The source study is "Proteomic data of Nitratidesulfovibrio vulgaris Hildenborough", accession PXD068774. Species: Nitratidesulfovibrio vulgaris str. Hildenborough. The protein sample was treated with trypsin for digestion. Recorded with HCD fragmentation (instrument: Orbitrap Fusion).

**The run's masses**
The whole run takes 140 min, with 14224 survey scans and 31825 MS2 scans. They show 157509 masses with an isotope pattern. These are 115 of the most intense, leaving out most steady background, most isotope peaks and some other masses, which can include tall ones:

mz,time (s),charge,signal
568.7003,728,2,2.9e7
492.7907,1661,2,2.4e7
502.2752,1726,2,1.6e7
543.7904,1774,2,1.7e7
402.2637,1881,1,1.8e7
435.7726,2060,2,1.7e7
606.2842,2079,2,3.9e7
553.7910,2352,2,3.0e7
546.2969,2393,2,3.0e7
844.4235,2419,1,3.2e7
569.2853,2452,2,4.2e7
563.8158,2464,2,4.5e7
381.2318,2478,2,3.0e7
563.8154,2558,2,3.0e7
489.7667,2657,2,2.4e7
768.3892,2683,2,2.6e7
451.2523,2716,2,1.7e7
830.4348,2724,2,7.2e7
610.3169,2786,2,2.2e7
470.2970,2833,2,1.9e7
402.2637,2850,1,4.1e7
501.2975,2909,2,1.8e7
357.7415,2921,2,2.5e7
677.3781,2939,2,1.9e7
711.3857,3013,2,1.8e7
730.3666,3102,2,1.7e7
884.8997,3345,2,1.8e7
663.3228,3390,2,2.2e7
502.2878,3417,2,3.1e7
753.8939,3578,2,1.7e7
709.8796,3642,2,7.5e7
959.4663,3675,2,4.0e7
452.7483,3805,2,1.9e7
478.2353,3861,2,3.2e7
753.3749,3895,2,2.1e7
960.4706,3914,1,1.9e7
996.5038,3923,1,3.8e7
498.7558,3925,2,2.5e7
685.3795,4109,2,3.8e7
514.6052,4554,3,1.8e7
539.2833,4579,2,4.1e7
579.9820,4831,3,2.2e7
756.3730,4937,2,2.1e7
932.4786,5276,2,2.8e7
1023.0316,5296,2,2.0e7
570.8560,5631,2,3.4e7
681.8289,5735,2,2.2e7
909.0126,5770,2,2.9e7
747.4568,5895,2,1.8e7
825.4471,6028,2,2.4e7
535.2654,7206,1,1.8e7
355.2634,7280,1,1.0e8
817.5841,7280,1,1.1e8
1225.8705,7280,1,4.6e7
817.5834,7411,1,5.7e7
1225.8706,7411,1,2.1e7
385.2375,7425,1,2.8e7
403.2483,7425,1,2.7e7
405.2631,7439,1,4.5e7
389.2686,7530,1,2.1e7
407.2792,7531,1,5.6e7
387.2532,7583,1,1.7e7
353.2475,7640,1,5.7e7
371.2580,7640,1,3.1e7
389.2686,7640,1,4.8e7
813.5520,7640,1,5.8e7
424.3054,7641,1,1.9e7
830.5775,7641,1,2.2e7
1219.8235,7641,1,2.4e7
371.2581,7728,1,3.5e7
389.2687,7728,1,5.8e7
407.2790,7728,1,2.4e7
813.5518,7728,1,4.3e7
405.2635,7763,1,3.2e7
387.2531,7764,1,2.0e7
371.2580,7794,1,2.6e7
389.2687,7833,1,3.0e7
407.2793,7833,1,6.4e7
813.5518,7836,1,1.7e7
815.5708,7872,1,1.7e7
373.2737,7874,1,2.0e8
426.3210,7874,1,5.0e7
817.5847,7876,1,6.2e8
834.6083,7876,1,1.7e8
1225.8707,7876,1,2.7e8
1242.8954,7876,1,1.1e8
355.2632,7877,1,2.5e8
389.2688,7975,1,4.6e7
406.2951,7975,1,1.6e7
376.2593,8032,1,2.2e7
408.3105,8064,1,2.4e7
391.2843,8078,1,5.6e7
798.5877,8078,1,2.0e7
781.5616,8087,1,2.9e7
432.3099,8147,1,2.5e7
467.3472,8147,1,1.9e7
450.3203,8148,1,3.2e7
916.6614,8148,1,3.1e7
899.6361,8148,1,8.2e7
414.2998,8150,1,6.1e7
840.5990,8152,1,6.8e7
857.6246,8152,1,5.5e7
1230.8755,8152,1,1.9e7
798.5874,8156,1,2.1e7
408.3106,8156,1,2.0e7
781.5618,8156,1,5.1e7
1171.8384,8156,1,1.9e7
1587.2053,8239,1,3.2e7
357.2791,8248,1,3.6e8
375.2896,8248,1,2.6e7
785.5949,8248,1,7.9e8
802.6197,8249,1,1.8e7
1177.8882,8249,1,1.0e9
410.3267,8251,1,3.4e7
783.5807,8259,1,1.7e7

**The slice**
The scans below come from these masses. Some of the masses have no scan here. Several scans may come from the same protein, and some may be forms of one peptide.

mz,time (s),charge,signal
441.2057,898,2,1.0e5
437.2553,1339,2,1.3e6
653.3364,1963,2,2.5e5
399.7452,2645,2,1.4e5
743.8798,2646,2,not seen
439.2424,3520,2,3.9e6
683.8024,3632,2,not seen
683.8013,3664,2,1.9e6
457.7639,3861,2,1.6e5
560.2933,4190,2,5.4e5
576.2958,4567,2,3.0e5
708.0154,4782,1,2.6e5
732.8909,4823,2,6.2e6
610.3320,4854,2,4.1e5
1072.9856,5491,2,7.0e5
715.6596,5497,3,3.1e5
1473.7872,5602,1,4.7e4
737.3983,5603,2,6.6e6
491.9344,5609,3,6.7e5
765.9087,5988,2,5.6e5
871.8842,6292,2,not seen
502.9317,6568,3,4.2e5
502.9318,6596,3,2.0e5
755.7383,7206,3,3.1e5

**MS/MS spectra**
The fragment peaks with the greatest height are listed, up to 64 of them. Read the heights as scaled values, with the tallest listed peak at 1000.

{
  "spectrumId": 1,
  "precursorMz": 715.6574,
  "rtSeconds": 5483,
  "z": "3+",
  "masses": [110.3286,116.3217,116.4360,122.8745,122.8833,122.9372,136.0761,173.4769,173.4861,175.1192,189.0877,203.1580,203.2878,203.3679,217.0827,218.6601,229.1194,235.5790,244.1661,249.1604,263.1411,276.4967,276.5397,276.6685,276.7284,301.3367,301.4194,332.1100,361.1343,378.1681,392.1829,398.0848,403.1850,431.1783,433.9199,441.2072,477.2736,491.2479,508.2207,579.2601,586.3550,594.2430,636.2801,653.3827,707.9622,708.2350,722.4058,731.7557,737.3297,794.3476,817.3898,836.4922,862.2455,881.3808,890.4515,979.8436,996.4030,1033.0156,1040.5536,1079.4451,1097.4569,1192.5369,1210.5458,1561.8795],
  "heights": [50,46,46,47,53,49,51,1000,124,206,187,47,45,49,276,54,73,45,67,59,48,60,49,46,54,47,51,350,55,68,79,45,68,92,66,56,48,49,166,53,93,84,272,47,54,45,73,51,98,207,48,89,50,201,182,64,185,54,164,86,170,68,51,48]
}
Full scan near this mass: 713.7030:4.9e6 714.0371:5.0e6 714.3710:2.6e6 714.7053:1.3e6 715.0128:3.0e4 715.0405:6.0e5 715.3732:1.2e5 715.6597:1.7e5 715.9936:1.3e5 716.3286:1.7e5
Peptide matches:
1) SEDVYIDLLTDSGTGAMSDR (near certain)
Protein: Tryptophanase (tnaA, Q729Z3)
Peak assignments:
- y1, 175.12
- y4, 508.22
- y5, 579.26
- y6, 636.28
- y7, 737.33
- y8, 794.35
- y9, 881.38
- y10, 996.40
- y11, 1097.46
- y12, 1210.55
- b2, 217.08
- b3, 332.11
- b4, 431.18
- b5, 594.24
- y11-H2O, 1079.45
- y12-H2O, 1192.54
- a2, 189.09
- a4, 403.19
- internal ID, 229.12
- internal VY, 263.14
- internal TDSG, 361.13
- internal DVY, 378.17
- internal YID, 392.18
- imm. Y, 136.08

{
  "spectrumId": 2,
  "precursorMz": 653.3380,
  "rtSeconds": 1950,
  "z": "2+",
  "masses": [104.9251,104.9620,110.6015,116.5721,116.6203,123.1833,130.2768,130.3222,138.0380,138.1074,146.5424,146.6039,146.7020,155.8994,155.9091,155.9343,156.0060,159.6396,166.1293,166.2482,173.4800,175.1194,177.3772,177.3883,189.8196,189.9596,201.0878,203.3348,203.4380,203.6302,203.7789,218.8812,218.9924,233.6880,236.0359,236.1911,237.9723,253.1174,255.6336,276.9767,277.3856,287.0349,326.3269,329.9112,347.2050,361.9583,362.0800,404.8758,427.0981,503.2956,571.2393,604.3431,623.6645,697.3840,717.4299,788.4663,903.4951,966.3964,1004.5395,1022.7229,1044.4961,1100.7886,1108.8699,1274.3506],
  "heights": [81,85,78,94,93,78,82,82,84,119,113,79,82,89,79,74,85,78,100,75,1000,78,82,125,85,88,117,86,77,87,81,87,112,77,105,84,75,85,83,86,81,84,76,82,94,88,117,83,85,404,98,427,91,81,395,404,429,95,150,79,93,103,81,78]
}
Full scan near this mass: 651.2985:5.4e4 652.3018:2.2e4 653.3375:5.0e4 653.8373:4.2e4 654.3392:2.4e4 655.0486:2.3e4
Peptide matches:
1) EATTDALTGVATR (near certain)
Protein: diguanylate cyclase (DVU_0763, Q72E16)
Peak assignments:
- y1, 175.12
- y3, 347.21
- y5, 503.30
- y6, 604.34
- y7, 717.43
- y8, 788.47
- y9, 903.50
- y10, 1004.54
- b2, 201.09
- b6-H2O, 571.24

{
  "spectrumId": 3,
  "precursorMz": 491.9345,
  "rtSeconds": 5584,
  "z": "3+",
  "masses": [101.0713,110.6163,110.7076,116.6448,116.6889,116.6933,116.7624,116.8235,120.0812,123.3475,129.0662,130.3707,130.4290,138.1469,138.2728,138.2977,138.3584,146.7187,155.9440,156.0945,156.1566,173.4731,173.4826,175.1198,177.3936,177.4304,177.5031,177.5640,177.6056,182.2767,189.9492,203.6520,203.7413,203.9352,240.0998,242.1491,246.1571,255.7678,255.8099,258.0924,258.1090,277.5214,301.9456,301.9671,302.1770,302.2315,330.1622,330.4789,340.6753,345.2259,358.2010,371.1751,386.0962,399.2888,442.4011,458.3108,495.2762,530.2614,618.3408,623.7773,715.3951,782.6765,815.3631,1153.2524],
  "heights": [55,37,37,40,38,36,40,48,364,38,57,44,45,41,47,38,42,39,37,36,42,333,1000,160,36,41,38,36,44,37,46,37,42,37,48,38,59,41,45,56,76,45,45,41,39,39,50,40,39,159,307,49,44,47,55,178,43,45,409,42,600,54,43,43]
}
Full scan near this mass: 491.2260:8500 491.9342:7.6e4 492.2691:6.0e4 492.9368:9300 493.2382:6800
Peptide matches:
1) GAEQILFPC(cam)LVAR (near certain)
Protein: Tryptophanase (tnaA, Q729Z3)
Peak assignments:
- y1, 175.12
- y2, 246.16
- y3, 345.23
- y4, 458.31
- y5, 618.34
- y6, 715.40
- y6++, 358.20
- b2, 129.07
- b3, 258.11
- b3-H2O, 240.10
- a2, 101.07
- internal QI, 242.15
- internal PC(cam), 258.09
- internal PC(cam)L, 371.18
- imm. F, 120.08

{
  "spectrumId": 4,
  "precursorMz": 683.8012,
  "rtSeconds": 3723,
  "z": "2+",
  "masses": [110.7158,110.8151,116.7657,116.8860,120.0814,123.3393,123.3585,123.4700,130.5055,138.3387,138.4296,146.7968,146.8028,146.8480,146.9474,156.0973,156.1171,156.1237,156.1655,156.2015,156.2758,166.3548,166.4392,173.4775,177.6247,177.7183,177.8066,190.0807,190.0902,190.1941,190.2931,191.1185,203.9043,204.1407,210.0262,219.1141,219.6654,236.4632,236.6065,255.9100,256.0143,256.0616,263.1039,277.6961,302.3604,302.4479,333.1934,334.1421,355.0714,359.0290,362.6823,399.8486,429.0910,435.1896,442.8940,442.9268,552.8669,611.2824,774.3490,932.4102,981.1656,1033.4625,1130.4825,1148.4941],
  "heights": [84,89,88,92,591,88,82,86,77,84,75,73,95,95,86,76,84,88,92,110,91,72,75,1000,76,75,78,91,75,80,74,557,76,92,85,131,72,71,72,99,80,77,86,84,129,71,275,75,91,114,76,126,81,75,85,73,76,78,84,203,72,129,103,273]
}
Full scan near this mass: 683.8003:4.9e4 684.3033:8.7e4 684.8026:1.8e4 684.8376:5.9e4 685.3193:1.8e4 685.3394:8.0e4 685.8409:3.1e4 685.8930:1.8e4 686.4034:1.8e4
Peptide matches:
1) AFDTGTYYDWK (near certain)
Protein: Tryptophanase (tnaA, Q729Z3)
Peak assignments:
- y2, 333.19
- y4, 611.28
- y5, 774.35
- y7, 932.41
- y8, 1033.46
- y9, 1148.49
- b2, 219.11
- b3, 334.14
- b4, 435.19
- y9-H2O, 1130.48
- a2, 191.12
- imm. F, 120.08

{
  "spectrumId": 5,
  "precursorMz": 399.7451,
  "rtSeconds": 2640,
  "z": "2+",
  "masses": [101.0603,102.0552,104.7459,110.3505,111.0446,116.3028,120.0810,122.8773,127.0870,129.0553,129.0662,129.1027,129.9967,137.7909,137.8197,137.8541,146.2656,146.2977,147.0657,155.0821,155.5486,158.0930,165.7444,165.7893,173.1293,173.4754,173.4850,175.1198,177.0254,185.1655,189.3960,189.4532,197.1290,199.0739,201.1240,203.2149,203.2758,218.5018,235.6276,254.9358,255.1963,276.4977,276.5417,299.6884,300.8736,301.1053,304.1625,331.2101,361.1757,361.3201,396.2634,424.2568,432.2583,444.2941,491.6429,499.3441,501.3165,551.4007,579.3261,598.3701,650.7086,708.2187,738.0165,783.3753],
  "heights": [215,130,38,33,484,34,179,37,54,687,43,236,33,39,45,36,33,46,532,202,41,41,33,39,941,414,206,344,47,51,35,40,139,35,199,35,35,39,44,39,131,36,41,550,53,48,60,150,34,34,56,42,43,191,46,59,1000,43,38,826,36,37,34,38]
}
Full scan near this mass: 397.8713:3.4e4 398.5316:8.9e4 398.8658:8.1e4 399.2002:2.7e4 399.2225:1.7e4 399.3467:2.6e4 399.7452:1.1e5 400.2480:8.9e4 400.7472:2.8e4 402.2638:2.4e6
Peptide matches:
1) SLPGLGVR (very likely)
Protein: diguanylate cyclase (DVU_0763, Q72E16)
Peak assignments:
- y1, 175.12
- y3, 331.21
- y4, 444.29
- y5, 501.32
- y6, 598.37
- y6++, 299.69
- b2, 201.12
- y1-NH3, 158.09
- a2, 173.13
- internal PG-CO, 127.09
- internal PG, 155.08
- internal PGLGV, 424.26

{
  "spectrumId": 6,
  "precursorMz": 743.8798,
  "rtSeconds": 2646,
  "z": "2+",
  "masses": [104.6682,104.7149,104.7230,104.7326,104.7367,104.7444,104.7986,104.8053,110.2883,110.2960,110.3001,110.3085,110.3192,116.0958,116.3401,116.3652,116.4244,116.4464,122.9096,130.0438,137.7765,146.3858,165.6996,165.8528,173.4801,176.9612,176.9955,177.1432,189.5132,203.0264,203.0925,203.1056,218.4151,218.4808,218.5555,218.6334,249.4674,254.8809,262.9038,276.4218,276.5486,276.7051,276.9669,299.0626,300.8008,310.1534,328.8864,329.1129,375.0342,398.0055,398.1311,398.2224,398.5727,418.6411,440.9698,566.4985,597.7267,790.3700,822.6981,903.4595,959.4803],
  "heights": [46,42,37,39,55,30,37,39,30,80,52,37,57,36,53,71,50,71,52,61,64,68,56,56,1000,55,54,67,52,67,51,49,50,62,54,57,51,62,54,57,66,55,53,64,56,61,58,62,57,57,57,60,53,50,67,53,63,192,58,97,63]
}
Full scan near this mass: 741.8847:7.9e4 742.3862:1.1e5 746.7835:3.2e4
Peptide matches:
1) LM(ox)PVAHPHRPC(cam)R (toss-up)
Protein: histidine kinase (DVU_0482, Q72ET6), if the peptide is right
Peak assignments:
- y7, 959.48

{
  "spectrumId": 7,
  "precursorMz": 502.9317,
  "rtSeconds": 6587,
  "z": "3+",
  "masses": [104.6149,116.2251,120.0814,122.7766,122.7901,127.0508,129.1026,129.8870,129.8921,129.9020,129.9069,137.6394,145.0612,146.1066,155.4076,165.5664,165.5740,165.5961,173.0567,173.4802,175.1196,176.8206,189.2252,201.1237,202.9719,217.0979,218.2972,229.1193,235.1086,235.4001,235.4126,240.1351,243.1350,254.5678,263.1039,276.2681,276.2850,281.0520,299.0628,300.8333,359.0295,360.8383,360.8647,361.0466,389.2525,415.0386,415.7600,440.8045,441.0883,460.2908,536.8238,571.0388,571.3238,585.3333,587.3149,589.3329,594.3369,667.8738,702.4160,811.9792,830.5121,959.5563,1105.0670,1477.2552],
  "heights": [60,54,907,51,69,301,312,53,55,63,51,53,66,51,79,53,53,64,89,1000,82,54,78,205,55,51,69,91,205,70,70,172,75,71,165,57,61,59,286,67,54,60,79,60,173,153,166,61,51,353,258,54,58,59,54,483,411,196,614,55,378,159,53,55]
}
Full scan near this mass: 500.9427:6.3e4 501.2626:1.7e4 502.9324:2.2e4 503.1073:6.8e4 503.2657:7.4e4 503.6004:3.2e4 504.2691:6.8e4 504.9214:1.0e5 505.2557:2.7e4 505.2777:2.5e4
Peptide matches:
1) GDFDLEKLEATIR (near certain)
Protein: Tryptophanase (tnaA, Q729Z3)
Peak assignments:
- y1, 175.12
- y3, 389.25
- y4, 460.29
- y5, 589.33
- y6, 702.42
- y7, 830.51
- y7++, 415.76
- y8, 959.56
- y9++, 536.82
- y10++, 594.34
- y11++, 667.87
- b2, 173.06
- y5-H2O, 571.32
- y10-H2O++, 585.33
- a2, 145.06
- internal DL-CO, 201.12
- internal DL, 229.12
- internal DF-CO, 235.11
- internal LE, 243.14
- internal DF, 263.10
- imm. F, 120.08

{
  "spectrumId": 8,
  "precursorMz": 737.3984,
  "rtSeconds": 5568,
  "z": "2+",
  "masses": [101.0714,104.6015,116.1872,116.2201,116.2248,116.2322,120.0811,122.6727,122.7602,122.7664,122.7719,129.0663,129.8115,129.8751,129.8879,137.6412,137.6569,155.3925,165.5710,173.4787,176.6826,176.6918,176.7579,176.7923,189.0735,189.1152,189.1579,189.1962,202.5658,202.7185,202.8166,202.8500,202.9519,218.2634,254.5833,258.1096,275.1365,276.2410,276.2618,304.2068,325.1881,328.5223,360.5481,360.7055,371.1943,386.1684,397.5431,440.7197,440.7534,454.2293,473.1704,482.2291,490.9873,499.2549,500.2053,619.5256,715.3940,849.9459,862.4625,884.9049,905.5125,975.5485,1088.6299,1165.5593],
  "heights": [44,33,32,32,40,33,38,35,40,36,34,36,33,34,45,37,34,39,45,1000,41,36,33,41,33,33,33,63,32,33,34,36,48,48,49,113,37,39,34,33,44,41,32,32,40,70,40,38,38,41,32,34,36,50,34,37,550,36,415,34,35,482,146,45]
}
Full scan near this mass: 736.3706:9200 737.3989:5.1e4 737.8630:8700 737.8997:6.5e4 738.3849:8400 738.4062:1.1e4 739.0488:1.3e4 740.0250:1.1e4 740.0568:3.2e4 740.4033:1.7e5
The same neutral mass as scan 3, in a different charge state and at about the same time. Shared peaks include scan 3's b2, b3 and y6.
Peptide matches:
1) GAEQILFPC(cam)LVAR (near certain)
Protein: Tryptophanase (tnaA, Q729Z3)
Peak assignments:
- y6, 715.39
- y7, 862.46
- y8, 975.55
- y9, 1088.63
- b2, 129.07
- b3, 258.11
- b4, 386.17
- b5, 499.25
- b5-NH3, 482.23
- a2, 101.07
- internal EQI, 371.19
- imm. F, 120.08

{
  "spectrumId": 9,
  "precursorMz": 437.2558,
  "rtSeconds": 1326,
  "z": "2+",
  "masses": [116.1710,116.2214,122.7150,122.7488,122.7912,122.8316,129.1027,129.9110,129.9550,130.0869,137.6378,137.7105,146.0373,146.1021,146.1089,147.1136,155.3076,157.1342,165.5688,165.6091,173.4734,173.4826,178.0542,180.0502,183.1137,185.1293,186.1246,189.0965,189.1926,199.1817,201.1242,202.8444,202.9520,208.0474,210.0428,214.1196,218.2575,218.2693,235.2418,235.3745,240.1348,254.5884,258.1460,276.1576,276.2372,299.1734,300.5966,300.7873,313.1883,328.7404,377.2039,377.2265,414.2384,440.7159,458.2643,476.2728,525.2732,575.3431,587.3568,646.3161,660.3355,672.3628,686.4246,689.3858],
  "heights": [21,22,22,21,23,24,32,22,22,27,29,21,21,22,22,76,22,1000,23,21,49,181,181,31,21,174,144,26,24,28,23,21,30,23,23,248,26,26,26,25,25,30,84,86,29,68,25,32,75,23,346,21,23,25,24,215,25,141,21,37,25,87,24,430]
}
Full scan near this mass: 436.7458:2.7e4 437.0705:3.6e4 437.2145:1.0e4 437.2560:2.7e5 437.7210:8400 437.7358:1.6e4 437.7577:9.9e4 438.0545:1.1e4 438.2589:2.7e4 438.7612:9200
Peptide matches:
1) AINVVTEK (near certain)
Protein: Tryptophanase (tnaA, Q729Z3)
Peak assignments:
- y1, 147.11
- y2, 276.16
- y3, 377.20
- y4, 476.27
- y5, 575.34
- y6, 689.39
- b2, 185.13
- b3, 299.17
- y1-H2O, 129.10
- y1-NH3, 130.09
- y2-H2O, 258.15
- y4-H2O, 458.26
- y6-NH3, 672.36
- a2, 157.13
- internal VT-H2O, 183.11
- internal NV-CO, 186.12
- internal VT, 201.12
- internal NV, 214.12
- internal NVV, 313.19
- internal NVVT, 414.24

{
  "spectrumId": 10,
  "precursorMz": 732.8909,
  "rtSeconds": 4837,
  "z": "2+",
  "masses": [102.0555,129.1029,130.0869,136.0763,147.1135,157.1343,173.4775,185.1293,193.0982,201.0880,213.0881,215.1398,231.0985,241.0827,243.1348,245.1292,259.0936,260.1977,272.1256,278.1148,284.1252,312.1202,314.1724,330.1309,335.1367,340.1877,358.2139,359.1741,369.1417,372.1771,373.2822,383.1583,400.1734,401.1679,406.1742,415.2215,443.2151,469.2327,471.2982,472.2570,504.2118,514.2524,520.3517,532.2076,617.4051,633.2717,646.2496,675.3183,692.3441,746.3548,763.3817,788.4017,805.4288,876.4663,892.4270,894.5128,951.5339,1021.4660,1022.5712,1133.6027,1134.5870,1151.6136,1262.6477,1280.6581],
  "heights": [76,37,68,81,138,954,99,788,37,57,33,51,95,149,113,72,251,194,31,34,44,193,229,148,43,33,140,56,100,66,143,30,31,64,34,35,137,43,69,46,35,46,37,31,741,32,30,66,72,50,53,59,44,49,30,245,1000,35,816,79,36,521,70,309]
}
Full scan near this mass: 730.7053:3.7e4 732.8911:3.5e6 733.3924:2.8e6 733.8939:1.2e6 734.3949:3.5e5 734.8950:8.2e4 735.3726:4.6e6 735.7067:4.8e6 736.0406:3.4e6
Peptide matches:
1) ALEEAGYNPFLLK (near certain)
Protein: Tryptophanase (tnaA, Q729Z3)
Peak assignments:
- y1, 147.11
- y2, 260.20
- y3, 373.28
- y4, 520.35
- y5, 617.41
- y7, 894.51
- y8, 951.53
- y9, 1022.57
- y10, 1151.61
- y11, 1280.66
- b2, 185.13
- b3, 314.17
- b4, 443.22
- b5, 514.25
- y1-H2O, 129.10
- y1-NH3, 130.09
- y10-H2O, 1133.60
- y10-NH3, 1134.59
- y11-H2O, 1262.65
- a2, 157.13
- a4, 415.22
- internal EA, 201.09
- internal LE-CO, 215.14
- internal EE-CO, 231.10
- internal EE-H2O, 241.08
- internal LE, 243.13
- internal PF, 245.13
- internal EE, 259.09
- internal YN, 278.11
- internal EEA-H2O, 312.12
- internal EEA, 330.13
- internal GYN, 335.14
- internal PFL, 358.21
- internal NPF, 359.17
- internal LEE, 372.18
- internal AGYN, 406.17
- internal PFLL, 471.30
- internal NPFL, 472.26
- imm. E, 102.06
- imm. Y, 136.08

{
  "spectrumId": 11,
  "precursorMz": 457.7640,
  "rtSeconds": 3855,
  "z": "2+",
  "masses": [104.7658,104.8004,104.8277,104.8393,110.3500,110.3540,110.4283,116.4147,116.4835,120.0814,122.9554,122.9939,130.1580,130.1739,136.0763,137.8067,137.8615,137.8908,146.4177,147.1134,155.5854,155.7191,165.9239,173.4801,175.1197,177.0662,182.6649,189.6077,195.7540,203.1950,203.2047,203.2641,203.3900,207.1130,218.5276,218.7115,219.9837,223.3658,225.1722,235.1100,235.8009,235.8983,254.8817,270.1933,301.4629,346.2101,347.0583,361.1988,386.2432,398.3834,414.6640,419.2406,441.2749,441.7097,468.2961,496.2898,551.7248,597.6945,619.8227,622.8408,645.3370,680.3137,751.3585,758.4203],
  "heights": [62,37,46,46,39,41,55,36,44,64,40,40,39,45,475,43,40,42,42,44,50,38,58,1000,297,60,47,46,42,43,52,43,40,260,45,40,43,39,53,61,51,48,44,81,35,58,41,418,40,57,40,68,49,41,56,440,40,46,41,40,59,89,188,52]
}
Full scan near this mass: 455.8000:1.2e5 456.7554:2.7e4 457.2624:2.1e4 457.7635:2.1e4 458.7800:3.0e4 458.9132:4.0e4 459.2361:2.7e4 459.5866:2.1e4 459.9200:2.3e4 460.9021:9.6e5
Peptide matches:
1) RIPEPFR (very likely)
Protein: Tryptophanase (tnaA, Q729Z3)
Peak assignments:
- y1, 175.12
- y3, 419.24
- y5, 645.34
- y6, 758.42
- b2, 270.19
- b4, 496.29
- a4, 468.30
- imm. F, 120.08

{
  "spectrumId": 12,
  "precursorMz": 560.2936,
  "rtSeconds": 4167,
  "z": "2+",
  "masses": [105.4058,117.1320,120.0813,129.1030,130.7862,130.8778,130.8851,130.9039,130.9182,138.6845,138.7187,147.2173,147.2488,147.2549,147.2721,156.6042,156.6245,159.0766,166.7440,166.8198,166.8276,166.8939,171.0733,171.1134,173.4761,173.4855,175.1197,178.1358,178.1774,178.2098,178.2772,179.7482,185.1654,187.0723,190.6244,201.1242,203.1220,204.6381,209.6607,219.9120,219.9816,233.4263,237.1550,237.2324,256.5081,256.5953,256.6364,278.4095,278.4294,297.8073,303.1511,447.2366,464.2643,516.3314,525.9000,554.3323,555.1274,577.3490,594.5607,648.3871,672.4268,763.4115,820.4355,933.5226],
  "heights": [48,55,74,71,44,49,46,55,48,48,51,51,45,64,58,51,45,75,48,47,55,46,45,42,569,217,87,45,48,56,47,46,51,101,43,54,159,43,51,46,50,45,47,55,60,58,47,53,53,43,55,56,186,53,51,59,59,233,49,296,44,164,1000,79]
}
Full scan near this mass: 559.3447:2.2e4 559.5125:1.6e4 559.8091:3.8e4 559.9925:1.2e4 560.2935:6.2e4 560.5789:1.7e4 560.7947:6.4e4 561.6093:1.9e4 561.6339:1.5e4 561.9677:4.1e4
Peptide matches:
1) ADIGDAIAAFR (near certain)
Protein: histidine kinase (DVU_0482, Q72ET6)
Peak assignments:
- y1, 175.12
- y4, 464.26
- y5, 577.35
- y6, 648.39
- y7, 763.41
- y8, 820.44
- y9, 933.52
- b2, 187.07
- y4-NH3, 447.24
- a2, 159.08
- internal IG, 171.11
- imm. F, 120.08

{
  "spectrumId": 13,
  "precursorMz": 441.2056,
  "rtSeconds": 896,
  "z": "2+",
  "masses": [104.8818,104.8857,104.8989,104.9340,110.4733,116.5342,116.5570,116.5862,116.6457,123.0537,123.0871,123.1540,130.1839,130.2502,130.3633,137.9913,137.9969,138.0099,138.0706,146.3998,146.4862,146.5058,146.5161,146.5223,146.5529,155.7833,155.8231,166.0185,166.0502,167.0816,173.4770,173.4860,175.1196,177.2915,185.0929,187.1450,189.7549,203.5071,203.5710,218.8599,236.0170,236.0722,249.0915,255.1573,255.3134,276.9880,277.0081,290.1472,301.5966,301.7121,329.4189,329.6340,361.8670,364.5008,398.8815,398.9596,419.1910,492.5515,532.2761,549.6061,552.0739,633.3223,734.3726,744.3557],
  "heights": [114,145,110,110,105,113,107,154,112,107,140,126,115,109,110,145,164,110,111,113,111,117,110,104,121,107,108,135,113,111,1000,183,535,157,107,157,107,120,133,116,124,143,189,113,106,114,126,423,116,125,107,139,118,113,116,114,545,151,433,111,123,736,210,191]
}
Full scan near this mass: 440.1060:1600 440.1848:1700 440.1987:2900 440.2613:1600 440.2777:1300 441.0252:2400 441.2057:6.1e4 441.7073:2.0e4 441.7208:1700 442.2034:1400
Peptide matches:
1) M(ox)TTLEDR (near certain)
Protein: Tryptophanase (tnaA, Q729Z3)
Peak assignments:
- y1, 175.12
- y2, 290.15
- y3, 419.19
- y4, 532.28
- y5, 633.32
- y6, 734.37
- b2, 249.09
- b2-CH4SO, 185.09

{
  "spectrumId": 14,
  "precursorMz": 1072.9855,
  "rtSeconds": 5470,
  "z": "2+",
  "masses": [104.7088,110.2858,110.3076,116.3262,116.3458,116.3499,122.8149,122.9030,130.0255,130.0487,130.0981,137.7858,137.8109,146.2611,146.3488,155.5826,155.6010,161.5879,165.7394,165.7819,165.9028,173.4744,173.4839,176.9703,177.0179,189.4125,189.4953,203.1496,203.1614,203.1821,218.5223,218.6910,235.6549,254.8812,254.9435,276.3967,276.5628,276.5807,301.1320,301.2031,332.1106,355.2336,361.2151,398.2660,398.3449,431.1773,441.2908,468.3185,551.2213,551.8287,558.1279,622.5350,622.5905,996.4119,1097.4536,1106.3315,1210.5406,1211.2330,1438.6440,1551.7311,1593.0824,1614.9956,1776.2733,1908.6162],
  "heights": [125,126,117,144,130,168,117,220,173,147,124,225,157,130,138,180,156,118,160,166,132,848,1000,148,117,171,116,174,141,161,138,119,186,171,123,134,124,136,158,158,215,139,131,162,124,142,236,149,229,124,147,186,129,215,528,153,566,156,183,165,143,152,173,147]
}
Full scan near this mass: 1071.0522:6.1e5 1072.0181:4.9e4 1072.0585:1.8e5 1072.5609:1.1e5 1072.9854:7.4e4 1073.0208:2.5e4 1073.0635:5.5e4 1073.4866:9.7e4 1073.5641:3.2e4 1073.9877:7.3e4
Same neutral mass as scan 1, in a different charge state and at about the same time. Shared peaks include scan 1's b3, b4, y10, y11 and y12.
Peptide matches:
1) SEDVYIDLLTDSGTGAMSDR (very likely)
Protein: Tryptophanase (tnaA, Q729Z3)
Peak assignments:
- y10, 996.41
- y11, 1097.45
- y12, 1210.54
- y14, 1438.64
- y15, 1551.73
- b3, 332.11
- b4, 431.18

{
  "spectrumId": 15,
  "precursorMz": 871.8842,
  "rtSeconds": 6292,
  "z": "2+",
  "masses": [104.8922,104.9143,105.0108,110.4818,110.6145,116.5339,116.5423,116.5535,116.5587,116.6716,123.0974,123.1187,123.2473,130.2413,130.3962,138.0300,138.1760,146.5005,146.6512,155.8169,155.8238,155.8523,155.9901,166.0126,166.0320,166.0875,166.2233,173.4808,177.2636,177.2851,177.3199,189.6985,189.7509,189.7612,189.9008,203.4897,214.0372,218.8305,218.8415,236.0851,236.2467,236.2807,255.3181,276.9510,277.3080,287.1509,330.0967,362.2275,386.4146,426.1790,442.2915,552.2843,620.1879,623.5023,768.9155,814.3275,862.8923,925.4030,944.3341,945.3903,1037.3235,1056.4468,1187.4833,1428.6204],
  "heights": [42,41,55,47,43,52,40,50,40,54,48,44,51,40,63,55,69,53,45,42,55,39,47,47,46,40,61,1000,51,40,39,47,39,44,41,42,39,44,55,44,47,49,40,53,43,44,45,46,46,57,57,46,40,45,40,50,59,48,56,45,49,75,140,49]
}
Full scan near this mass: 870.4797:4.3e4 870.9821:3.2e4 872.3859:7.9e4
Peptide matches:
1) QWAGLMMGDEAYAGSR (very likely)
Protein: Tryptophanase (tnaA, Q729Z3)
Peak assignments:
- y9, 925.40
- y10, 1056.45
- y11, 1187.48
- y14, 1428.62
- b4-NH3, 426.18
- a2, 287.15
- parent-H2O++, 862.89

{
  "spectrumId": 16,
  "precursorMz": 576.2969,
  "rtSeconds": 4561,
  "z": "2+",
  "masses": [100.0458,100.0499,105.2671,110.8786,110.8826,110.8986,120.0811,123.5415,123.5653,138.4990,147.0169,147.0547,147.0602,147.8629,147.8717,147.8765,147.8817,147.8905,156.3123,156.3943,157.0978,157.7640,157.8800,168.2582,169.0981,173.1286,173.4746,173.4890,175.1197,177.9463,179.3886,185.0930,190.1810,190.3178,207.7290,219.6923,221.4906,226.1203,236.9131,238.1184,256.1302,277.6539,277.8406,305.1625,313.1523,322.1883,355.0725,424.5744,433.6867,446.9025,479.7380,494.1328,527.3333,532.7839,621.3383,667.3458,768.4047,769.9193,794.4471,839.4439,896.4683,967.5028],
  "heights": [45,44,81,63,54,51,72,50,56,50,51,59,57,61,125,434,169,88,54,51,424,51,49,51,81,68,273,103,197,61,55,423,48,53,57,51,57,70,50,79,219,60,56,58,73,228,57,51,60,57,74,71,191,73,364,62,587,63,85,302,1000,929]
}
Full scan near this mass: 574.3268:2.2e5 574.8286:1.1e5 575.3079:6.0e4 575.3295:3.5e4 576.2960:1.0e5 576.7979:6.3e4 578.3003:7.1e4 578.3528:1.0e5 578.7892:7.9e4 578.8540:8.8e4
Peptide matches:
1) SPAGAFGLEFR (near certain)
Protein: histidine kinase (DVU_0482, Q72ET6)
Peak assignments:
- y1, 175.12
- y2, 322.19
- y5, 621.34
- y6, 768.40
- y7, 839.44
- y8, 896.47
- y9, 967.50
- y10++, 532.78
- b2, 185.09
- b3, 256.13
- b4, 313.15
- y2-NH3, 305.16
- b3-H2O, 238.12
- a2, 157.10
- internal PA, 169.10
- internal PAG, 226.12
- imm. F, 120.08

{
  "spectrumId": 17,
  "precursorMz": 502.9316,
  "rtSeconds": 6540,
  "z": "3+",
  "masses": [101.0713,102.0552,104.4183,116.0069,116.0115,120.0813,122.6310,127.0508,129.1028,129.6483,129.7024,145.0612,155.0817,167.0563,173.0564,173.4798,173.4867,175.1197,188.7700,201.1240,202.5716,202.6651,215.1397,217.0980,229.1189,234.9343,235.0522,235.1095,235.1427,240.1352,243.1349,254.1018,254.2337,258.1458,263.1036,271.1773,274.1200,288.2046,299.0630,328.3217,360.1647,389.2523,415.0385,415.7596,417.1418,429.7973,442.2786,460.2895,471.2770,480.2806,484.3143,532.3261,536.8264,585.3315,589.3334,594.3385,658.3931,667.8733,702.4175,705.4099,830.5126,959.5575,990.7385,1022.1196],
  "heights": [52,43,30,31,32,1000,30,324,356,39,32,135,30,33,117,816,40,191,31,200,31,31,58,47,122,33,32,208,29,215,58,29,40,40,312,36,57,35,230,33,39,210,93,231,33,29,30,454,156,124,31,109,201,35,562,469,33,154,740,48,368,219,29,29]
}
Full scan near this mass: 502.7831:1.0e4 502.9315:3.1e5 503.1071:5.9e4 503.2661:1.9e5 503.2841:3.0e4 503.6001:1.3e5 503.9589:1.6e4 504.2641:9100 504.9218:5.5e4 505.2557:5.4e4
Same precursor as scan 7. Shared peaks include scan 7's y5, y6, y7, y7++, y8, y9++, y10++ and y11++.
Peptide matches:
1) GDFDLEKLEATIR (near certain)
Protein: Tryptophanase (tnaA, Q729Z3)
Peak assignments:
- y1, 175.12
- y2, 288.20
- y3, 389.25
- y4, 460.29
- y5, 589.33
- y6, 702.42
- y7, 830.51
- y7++, 415.76
- y8, 959.56
- y8++, 480.28
- y9++, 536.83
- y10++, 594.34
- y11++, 667.87
- b2, 173.06
- y2-NH3, 271.18
- y4-H2O, 442.28
- y8-H2O++, 471.28
- y10-H2O++, 585.33
- b4-H2O, 417.14
- a2, 145.06
- internal DL-CO, 201.12
- internal TI, 215.14
- internal DL, 229.12
- internal DF-CO, 235.11
- internal EK-H2O, 240.14
- internal LE, 243.13
- internal EK, 258.15
- internal DF, 263.10
- internal LEKL, 484.31
- imm. E, 102.06
- imm. F, 120.08

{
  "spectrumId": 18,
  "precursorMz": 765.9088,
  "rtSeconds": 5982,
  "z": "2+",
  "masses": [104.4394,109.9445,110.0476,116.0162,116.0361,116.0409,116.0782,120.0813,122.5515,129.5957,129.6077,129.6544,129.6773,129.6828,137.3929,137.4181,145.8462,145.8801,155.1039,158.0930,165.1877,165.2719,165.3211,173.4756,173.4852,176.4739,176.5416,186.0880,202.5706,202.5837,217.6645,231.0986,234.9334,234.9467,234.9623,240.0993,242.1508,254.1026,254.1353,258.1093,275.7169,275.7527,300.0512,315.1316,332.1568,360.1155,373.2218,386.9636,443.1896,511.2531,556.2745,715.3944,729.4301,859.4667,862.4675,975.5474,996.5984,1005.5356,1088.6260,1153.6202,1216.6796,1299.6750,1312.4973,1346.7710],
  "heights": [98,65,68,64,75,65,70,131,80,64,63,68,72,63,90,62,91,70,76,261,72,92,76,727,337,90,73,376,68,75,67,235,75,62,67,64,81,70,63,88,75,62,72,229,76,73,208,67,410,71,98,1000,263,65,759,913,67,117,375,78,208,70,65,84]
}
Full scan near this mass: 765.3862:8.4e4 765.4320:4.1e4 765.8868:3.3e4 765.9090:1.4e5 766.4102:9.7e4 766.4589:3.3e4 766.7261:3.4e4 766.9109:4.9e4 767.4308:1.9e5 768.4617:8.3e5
Relative to scan 8, this peptide measures about 57.02 Da heavier. Recurring here: scan 8's y6, y7, y8 and y9. Shifted by that mass: scan 8's b2 to 186.09, b3 to 315.13, b4 to 443.19, b5 to 556.27.
Peptide matches:
1) (cam)-GAEQILFPC(cam)LVAR (likely)
Protein: Tryptophanase (tnaA, Q729Z3), if the peptide is right
Peak assignments:
- y6, 715.39
- y7, 862.47
- y8, 975.55
- y9, 1088.63
- b2, 186.09
- b3, 315.13
- b4, 443.19
- b5, 556.27
- a2, 158.09
- internal EQ-H2O, 240.10
- internal QI, 242.15
- internal EQ, 258.11
- imm. F, 120.08

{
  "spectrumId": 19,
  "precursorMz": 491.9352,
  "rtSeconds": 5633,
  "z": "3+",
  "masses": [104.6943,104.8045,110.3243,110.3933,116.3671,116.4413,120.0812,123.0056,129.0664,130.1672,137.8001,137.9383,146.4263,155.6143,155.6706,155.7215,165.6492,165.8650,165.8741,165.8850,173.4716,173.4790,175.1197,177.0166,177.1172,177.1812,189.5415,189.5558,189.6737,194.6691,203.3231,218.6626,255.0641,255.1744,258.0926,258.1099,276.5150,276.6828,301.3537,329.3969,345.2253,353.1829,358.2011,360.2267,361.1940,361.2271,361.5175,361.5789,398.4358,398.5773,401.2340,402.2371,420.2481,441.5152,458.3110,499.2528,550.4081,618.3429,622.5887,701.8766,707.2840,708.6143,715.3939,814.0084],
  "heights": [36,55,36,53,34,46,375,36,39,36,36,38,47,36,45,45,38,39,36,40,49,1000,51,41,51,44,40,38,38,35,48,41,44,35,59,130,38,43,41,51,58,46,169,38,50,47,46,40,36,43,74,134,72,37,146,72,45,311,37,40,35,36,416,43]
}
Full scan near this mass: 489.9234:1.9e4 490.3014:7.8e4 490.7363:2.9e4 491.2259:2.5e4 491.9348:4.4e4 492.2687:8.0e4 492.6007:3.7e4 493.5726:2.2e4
The same neutral mass as scan 8, at another charge. Shared peaks include that scan's b2, b3, b5 and y6.
Peptide matches:
1) GAEQILFPC(cam)LVAR (near certain)
Protein: Tryptophanase (tnaA, Q729Z3)
Peak assignments:
- y1, 175.12
- y3, 345.23
- y4, 458.31
- y5, 618.34
- y6, 715.39
- y6++, 358.20
- b2, 129.07
- b3, 258.11
- b5, 499.25
- imm. F, 120.08

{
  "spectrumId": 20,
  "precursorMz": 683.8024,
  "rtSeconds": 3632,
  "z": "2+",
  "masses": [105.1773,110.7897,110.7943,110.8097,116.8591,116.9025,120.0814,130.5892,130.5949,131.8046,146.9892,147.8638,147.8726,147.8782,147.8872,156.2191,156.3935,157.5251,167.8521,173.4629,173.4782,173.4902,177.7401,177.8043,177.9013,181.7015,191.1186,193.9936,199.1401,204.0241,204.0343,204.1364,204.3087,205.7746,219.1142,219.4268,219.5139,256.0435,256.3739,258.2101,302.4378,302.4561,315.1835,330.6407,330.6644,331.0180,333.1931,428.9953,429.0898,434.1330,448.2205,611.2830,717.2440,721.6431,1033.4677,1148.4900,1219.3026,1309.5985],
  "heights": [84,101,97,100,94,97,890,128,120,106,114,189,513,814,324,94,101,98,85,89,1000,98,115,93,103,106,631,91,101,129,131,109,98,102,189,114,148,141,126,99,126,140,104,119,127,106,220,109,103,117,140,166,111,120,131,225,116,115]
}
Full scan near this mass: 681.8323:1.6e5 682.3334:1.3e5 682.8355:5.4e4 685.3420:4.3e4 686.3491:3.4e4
The same precursor as scan 4, but 2 min earlier. Recurring here: scan 4's b2, y2, y4, y8 and y9.
Peptide matches:
1) AFDTGTYYDWK (near certain)
Protein: Tryptophanase (tnaA, Q729Z3)
Peak assignments:
- y2, 333.19
- y3, 448.22
- y4, 611.28
- y8, 1033.47
- y9, 1148.49
- b2, 219.11
- y2-H2O, 315.18
- a2, 191.12
- imm. F, 120.08

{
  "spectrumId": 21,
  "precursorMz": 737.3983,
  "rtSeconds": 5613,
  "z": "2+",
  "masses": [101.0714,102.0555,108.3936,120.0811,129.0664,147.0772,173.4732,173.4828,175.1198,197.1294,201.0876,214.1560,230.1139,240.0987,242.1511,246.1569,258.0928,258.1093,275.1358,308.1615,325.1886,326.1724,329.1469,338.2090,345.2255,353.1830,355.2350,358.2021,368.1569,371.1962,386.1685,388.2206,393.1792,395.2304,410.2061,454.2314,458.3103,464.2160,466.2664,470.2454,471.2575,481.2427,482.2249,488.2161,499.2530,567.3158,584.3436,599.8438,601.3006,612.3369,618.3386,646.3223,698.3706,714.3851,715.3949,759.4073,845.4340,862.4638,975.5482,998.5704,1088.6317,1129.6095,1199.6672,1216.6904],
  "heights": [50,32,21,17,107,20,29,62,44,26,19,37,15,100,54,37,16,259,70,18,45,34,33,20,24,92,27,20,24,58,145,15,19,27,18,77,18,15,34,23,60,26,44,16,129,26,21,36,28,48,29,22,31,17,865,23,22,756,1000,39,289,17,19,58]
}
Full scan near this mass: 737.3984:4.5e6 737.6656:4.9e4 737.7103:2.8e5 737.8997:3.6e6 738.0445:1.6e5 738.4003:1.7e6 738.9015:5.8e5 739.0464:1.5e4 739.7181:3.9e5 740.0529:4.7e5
The same precursor as scan 8. The peaks in common include that scan's b2, b3, b4, b5, y6, y7, y8 and y9.
Peptide matches:
1) GAEQILFPC(cam)LVAR (near certain)
Protein: Tryptophanase (tnaA, Q729Z3)
Peak assignments:
- y1, 175.12
- y2, 246.16
- y3, 345.23
- y4, 458.31
- y5, 618.34
- y6, 715.39
- y6++, 358.20
- y7, 862.46
- y8, 975.55
- y9, 1088.63
- y10, 1216.69
- b2, 129.07
- b3, 258.11
- b4, 386.17
- b5, 499.25
- b6, 612.34
- b7, 759.41
- y6-NH3, 698.37
- y7-NH3, 845.43
- y10-NH3, 1199.67
- b3-H2O, 240.10
- b4-H2O, 368.16
- b5-H2O, 481.24
- b5-NH3, 482.22
- a2, 101.07
- a3, 230.11
- a5, 471.26
- a6, 584.34
- internal AE, 201.09
- internal QI-CO, 214.16
- internal QI, 242.15
- internal PC(cam), 258.09
- internal AEQ, 329.15
- internal EQI-H2O, 353.18
- internal QIL, 355.24
- internal EQI, 371.20
- internal PC(cam)LV, 470.25
- imm. E, 102.06
- imm. F, 120.08

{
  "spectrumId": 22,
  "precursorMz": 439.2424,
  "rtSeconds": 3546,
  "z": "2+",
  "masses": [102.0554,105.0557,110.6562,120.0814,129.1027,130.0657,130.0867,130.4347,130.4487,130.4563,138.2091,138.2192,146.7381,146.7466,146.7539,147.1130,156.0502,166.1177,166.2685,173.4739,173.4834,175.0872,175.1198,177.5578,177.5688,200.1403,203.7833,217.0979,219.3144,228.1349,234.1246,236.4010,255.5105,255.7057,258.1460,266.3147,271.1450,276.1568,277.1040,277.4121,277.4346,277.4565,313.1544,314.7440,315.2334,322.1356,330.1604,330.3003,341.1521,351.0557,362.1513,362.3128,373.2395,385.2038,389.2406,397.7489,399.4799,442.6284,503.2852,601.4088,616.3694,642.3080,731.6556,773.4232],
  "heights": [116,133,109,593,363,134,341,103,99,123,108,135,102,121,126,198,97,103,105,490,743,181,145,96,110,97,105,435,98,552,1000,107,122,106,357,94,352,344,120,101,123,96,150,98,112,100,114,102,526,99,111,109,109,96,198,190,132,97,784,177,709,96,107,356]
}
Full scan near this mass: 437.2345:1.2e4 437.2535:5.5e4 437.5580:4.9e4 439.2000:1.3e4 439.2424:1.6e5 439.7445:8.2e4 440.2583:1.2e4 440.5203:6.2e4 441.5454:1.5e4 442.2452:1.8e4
Peptide matches:
1) NFLNLEK (near certain)
Protein: Tryptophanase (tnaA, Q729Z3)
Peak assignments:
- y1, 147.11
- y2, 276.16
- y3, 389.24
- y4, 503.29
- y5, 616.37
- y1-H2O, 129.10
- y1-NH3, 130.09
- y2-H2O, 258.15
- a2, 234.12
- imm. E, 102.06
- imm. F, 120.08

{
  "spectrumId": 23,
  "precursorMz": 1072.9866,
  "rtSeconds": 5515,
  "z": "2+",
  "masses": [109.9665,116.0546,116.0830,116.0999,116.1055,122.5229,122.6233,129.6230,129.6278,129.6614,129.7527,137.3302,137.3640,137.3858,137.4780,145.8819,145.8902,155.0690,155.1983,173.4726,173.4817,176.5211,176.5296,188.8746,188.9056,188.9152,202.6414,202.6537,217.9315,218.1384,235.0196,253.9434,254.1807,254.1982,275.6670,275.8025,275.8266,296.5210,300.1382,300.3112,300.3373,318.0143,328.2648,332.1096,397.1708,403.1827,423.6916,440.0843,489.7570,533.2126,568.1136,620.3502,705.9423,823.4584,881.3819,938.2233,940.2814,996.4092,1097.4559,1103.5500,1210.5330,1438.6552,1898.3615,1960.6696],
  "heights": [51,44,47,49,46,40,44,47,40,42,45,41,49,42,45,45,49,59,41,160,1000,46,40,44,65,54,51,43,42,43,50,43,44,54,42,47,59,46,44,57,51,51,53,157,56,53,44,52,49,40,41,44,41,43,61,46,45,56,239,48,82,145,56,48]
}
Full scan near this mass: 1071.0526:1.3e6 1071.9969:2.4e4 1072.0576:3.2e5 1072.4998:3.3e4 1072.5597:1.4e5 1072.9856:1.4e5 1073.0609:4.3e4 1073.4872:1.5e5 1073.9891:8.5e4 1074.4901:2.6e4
Same precursor as scan 14. Recurring here: that scan's b3, y10, y11, y12 and y14.
Peptide matches:
1) SEDVYIDLLTDSGTGAMSDR (very likely)
Protein: Tryptophanase (tnaA, Q729Z3)
Peak assignments:
- y9, 881.38
- y10, 996.41
- y11, 1097.46
- y12, 1210.53
- y14, 1438.66
- b3, 332.11

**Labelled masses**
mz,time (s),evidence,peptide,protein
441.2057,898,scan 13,M(ox)TTLEDR,tnaA
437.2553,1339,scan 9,AINVVTEK,tnaA
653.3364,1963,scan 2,EATTDALTGVATR,diguanylate cyclase (Q72E16)
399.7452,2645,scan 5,SLPGLGVR,diguanylate cyclase (Q72E16)
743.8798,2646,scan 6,LM(ox)PVAHPHRPC(cam)R (uncertain),"histidine kinase (Q72ET6), if the peptide is right"
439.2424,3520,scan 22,NFLNLEK,tnaA
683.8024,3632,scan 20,AFDTGTYYDWK,tnaA
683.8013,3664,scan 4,AFDTGTYYDWK,tnaA
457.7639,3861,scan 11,RIPEPFR,tnaA
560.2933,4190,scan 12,ADIGDAIAAFR,histidine kinase (Q72ET6)
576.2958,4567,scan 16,SPAGAFGLEFR,histidine kinase (Q72ET6)
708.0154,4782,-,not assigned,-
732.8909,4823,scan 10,ALEEAGYNPFLLK,tnaA
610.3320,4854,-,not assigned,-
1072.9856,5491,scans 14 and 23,SEDVYIDLLTDSGTGAMSDR,tnaA
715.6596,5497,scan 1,SEDVYIDLLTDSGTGAMSDR,tnaA
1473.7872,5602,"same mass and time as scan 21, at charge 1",GAEQILFPC(cam)LVAR,tnaA
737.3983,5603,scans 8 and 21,GAEQILFPC(cam)LVAR,tnaA
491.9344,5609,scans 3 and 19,GAEQILFPC(cam)LVAR,tnaA
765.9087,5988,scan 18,(cam)-GAEQILFPC(cam)LVAR (uncertain),"tnaA, if the peptide is right"
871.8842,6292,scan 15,QWAGLMMGDEAYAGSR,tnaA
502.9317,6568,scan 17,GDFDLEKLEATIR,tnaA
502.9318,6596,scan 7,GDFDLEKLEATIR,tnaA
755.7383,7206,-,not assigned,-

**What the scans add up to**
- Scans 1, 3, 4, 7, 8, 9, 10, 11, 13, 14, 15, 17, 19, 20, 21, 22 and 23: 10 peptides of Tryptophanase (tnaA, Q729Z3). These scans cover residues 3-9, 18-24, 27-82, 101-113 and 141-172 of its 462 residues. Scan 18 may belong here too.
- Scans 2 and 5: 2 peptides of diguanylate cyclase (DVU_0763, Q72E16). These scans cover residues 8-15 and 145-157 of its 311 residues.
- Scans 12 and 16: 2 peptides of histidine kinase (DVU_0482, Q72ET6). These scans cover residues 89-99 and 207-217 of its 482 residues. Scan 6 may belong here too.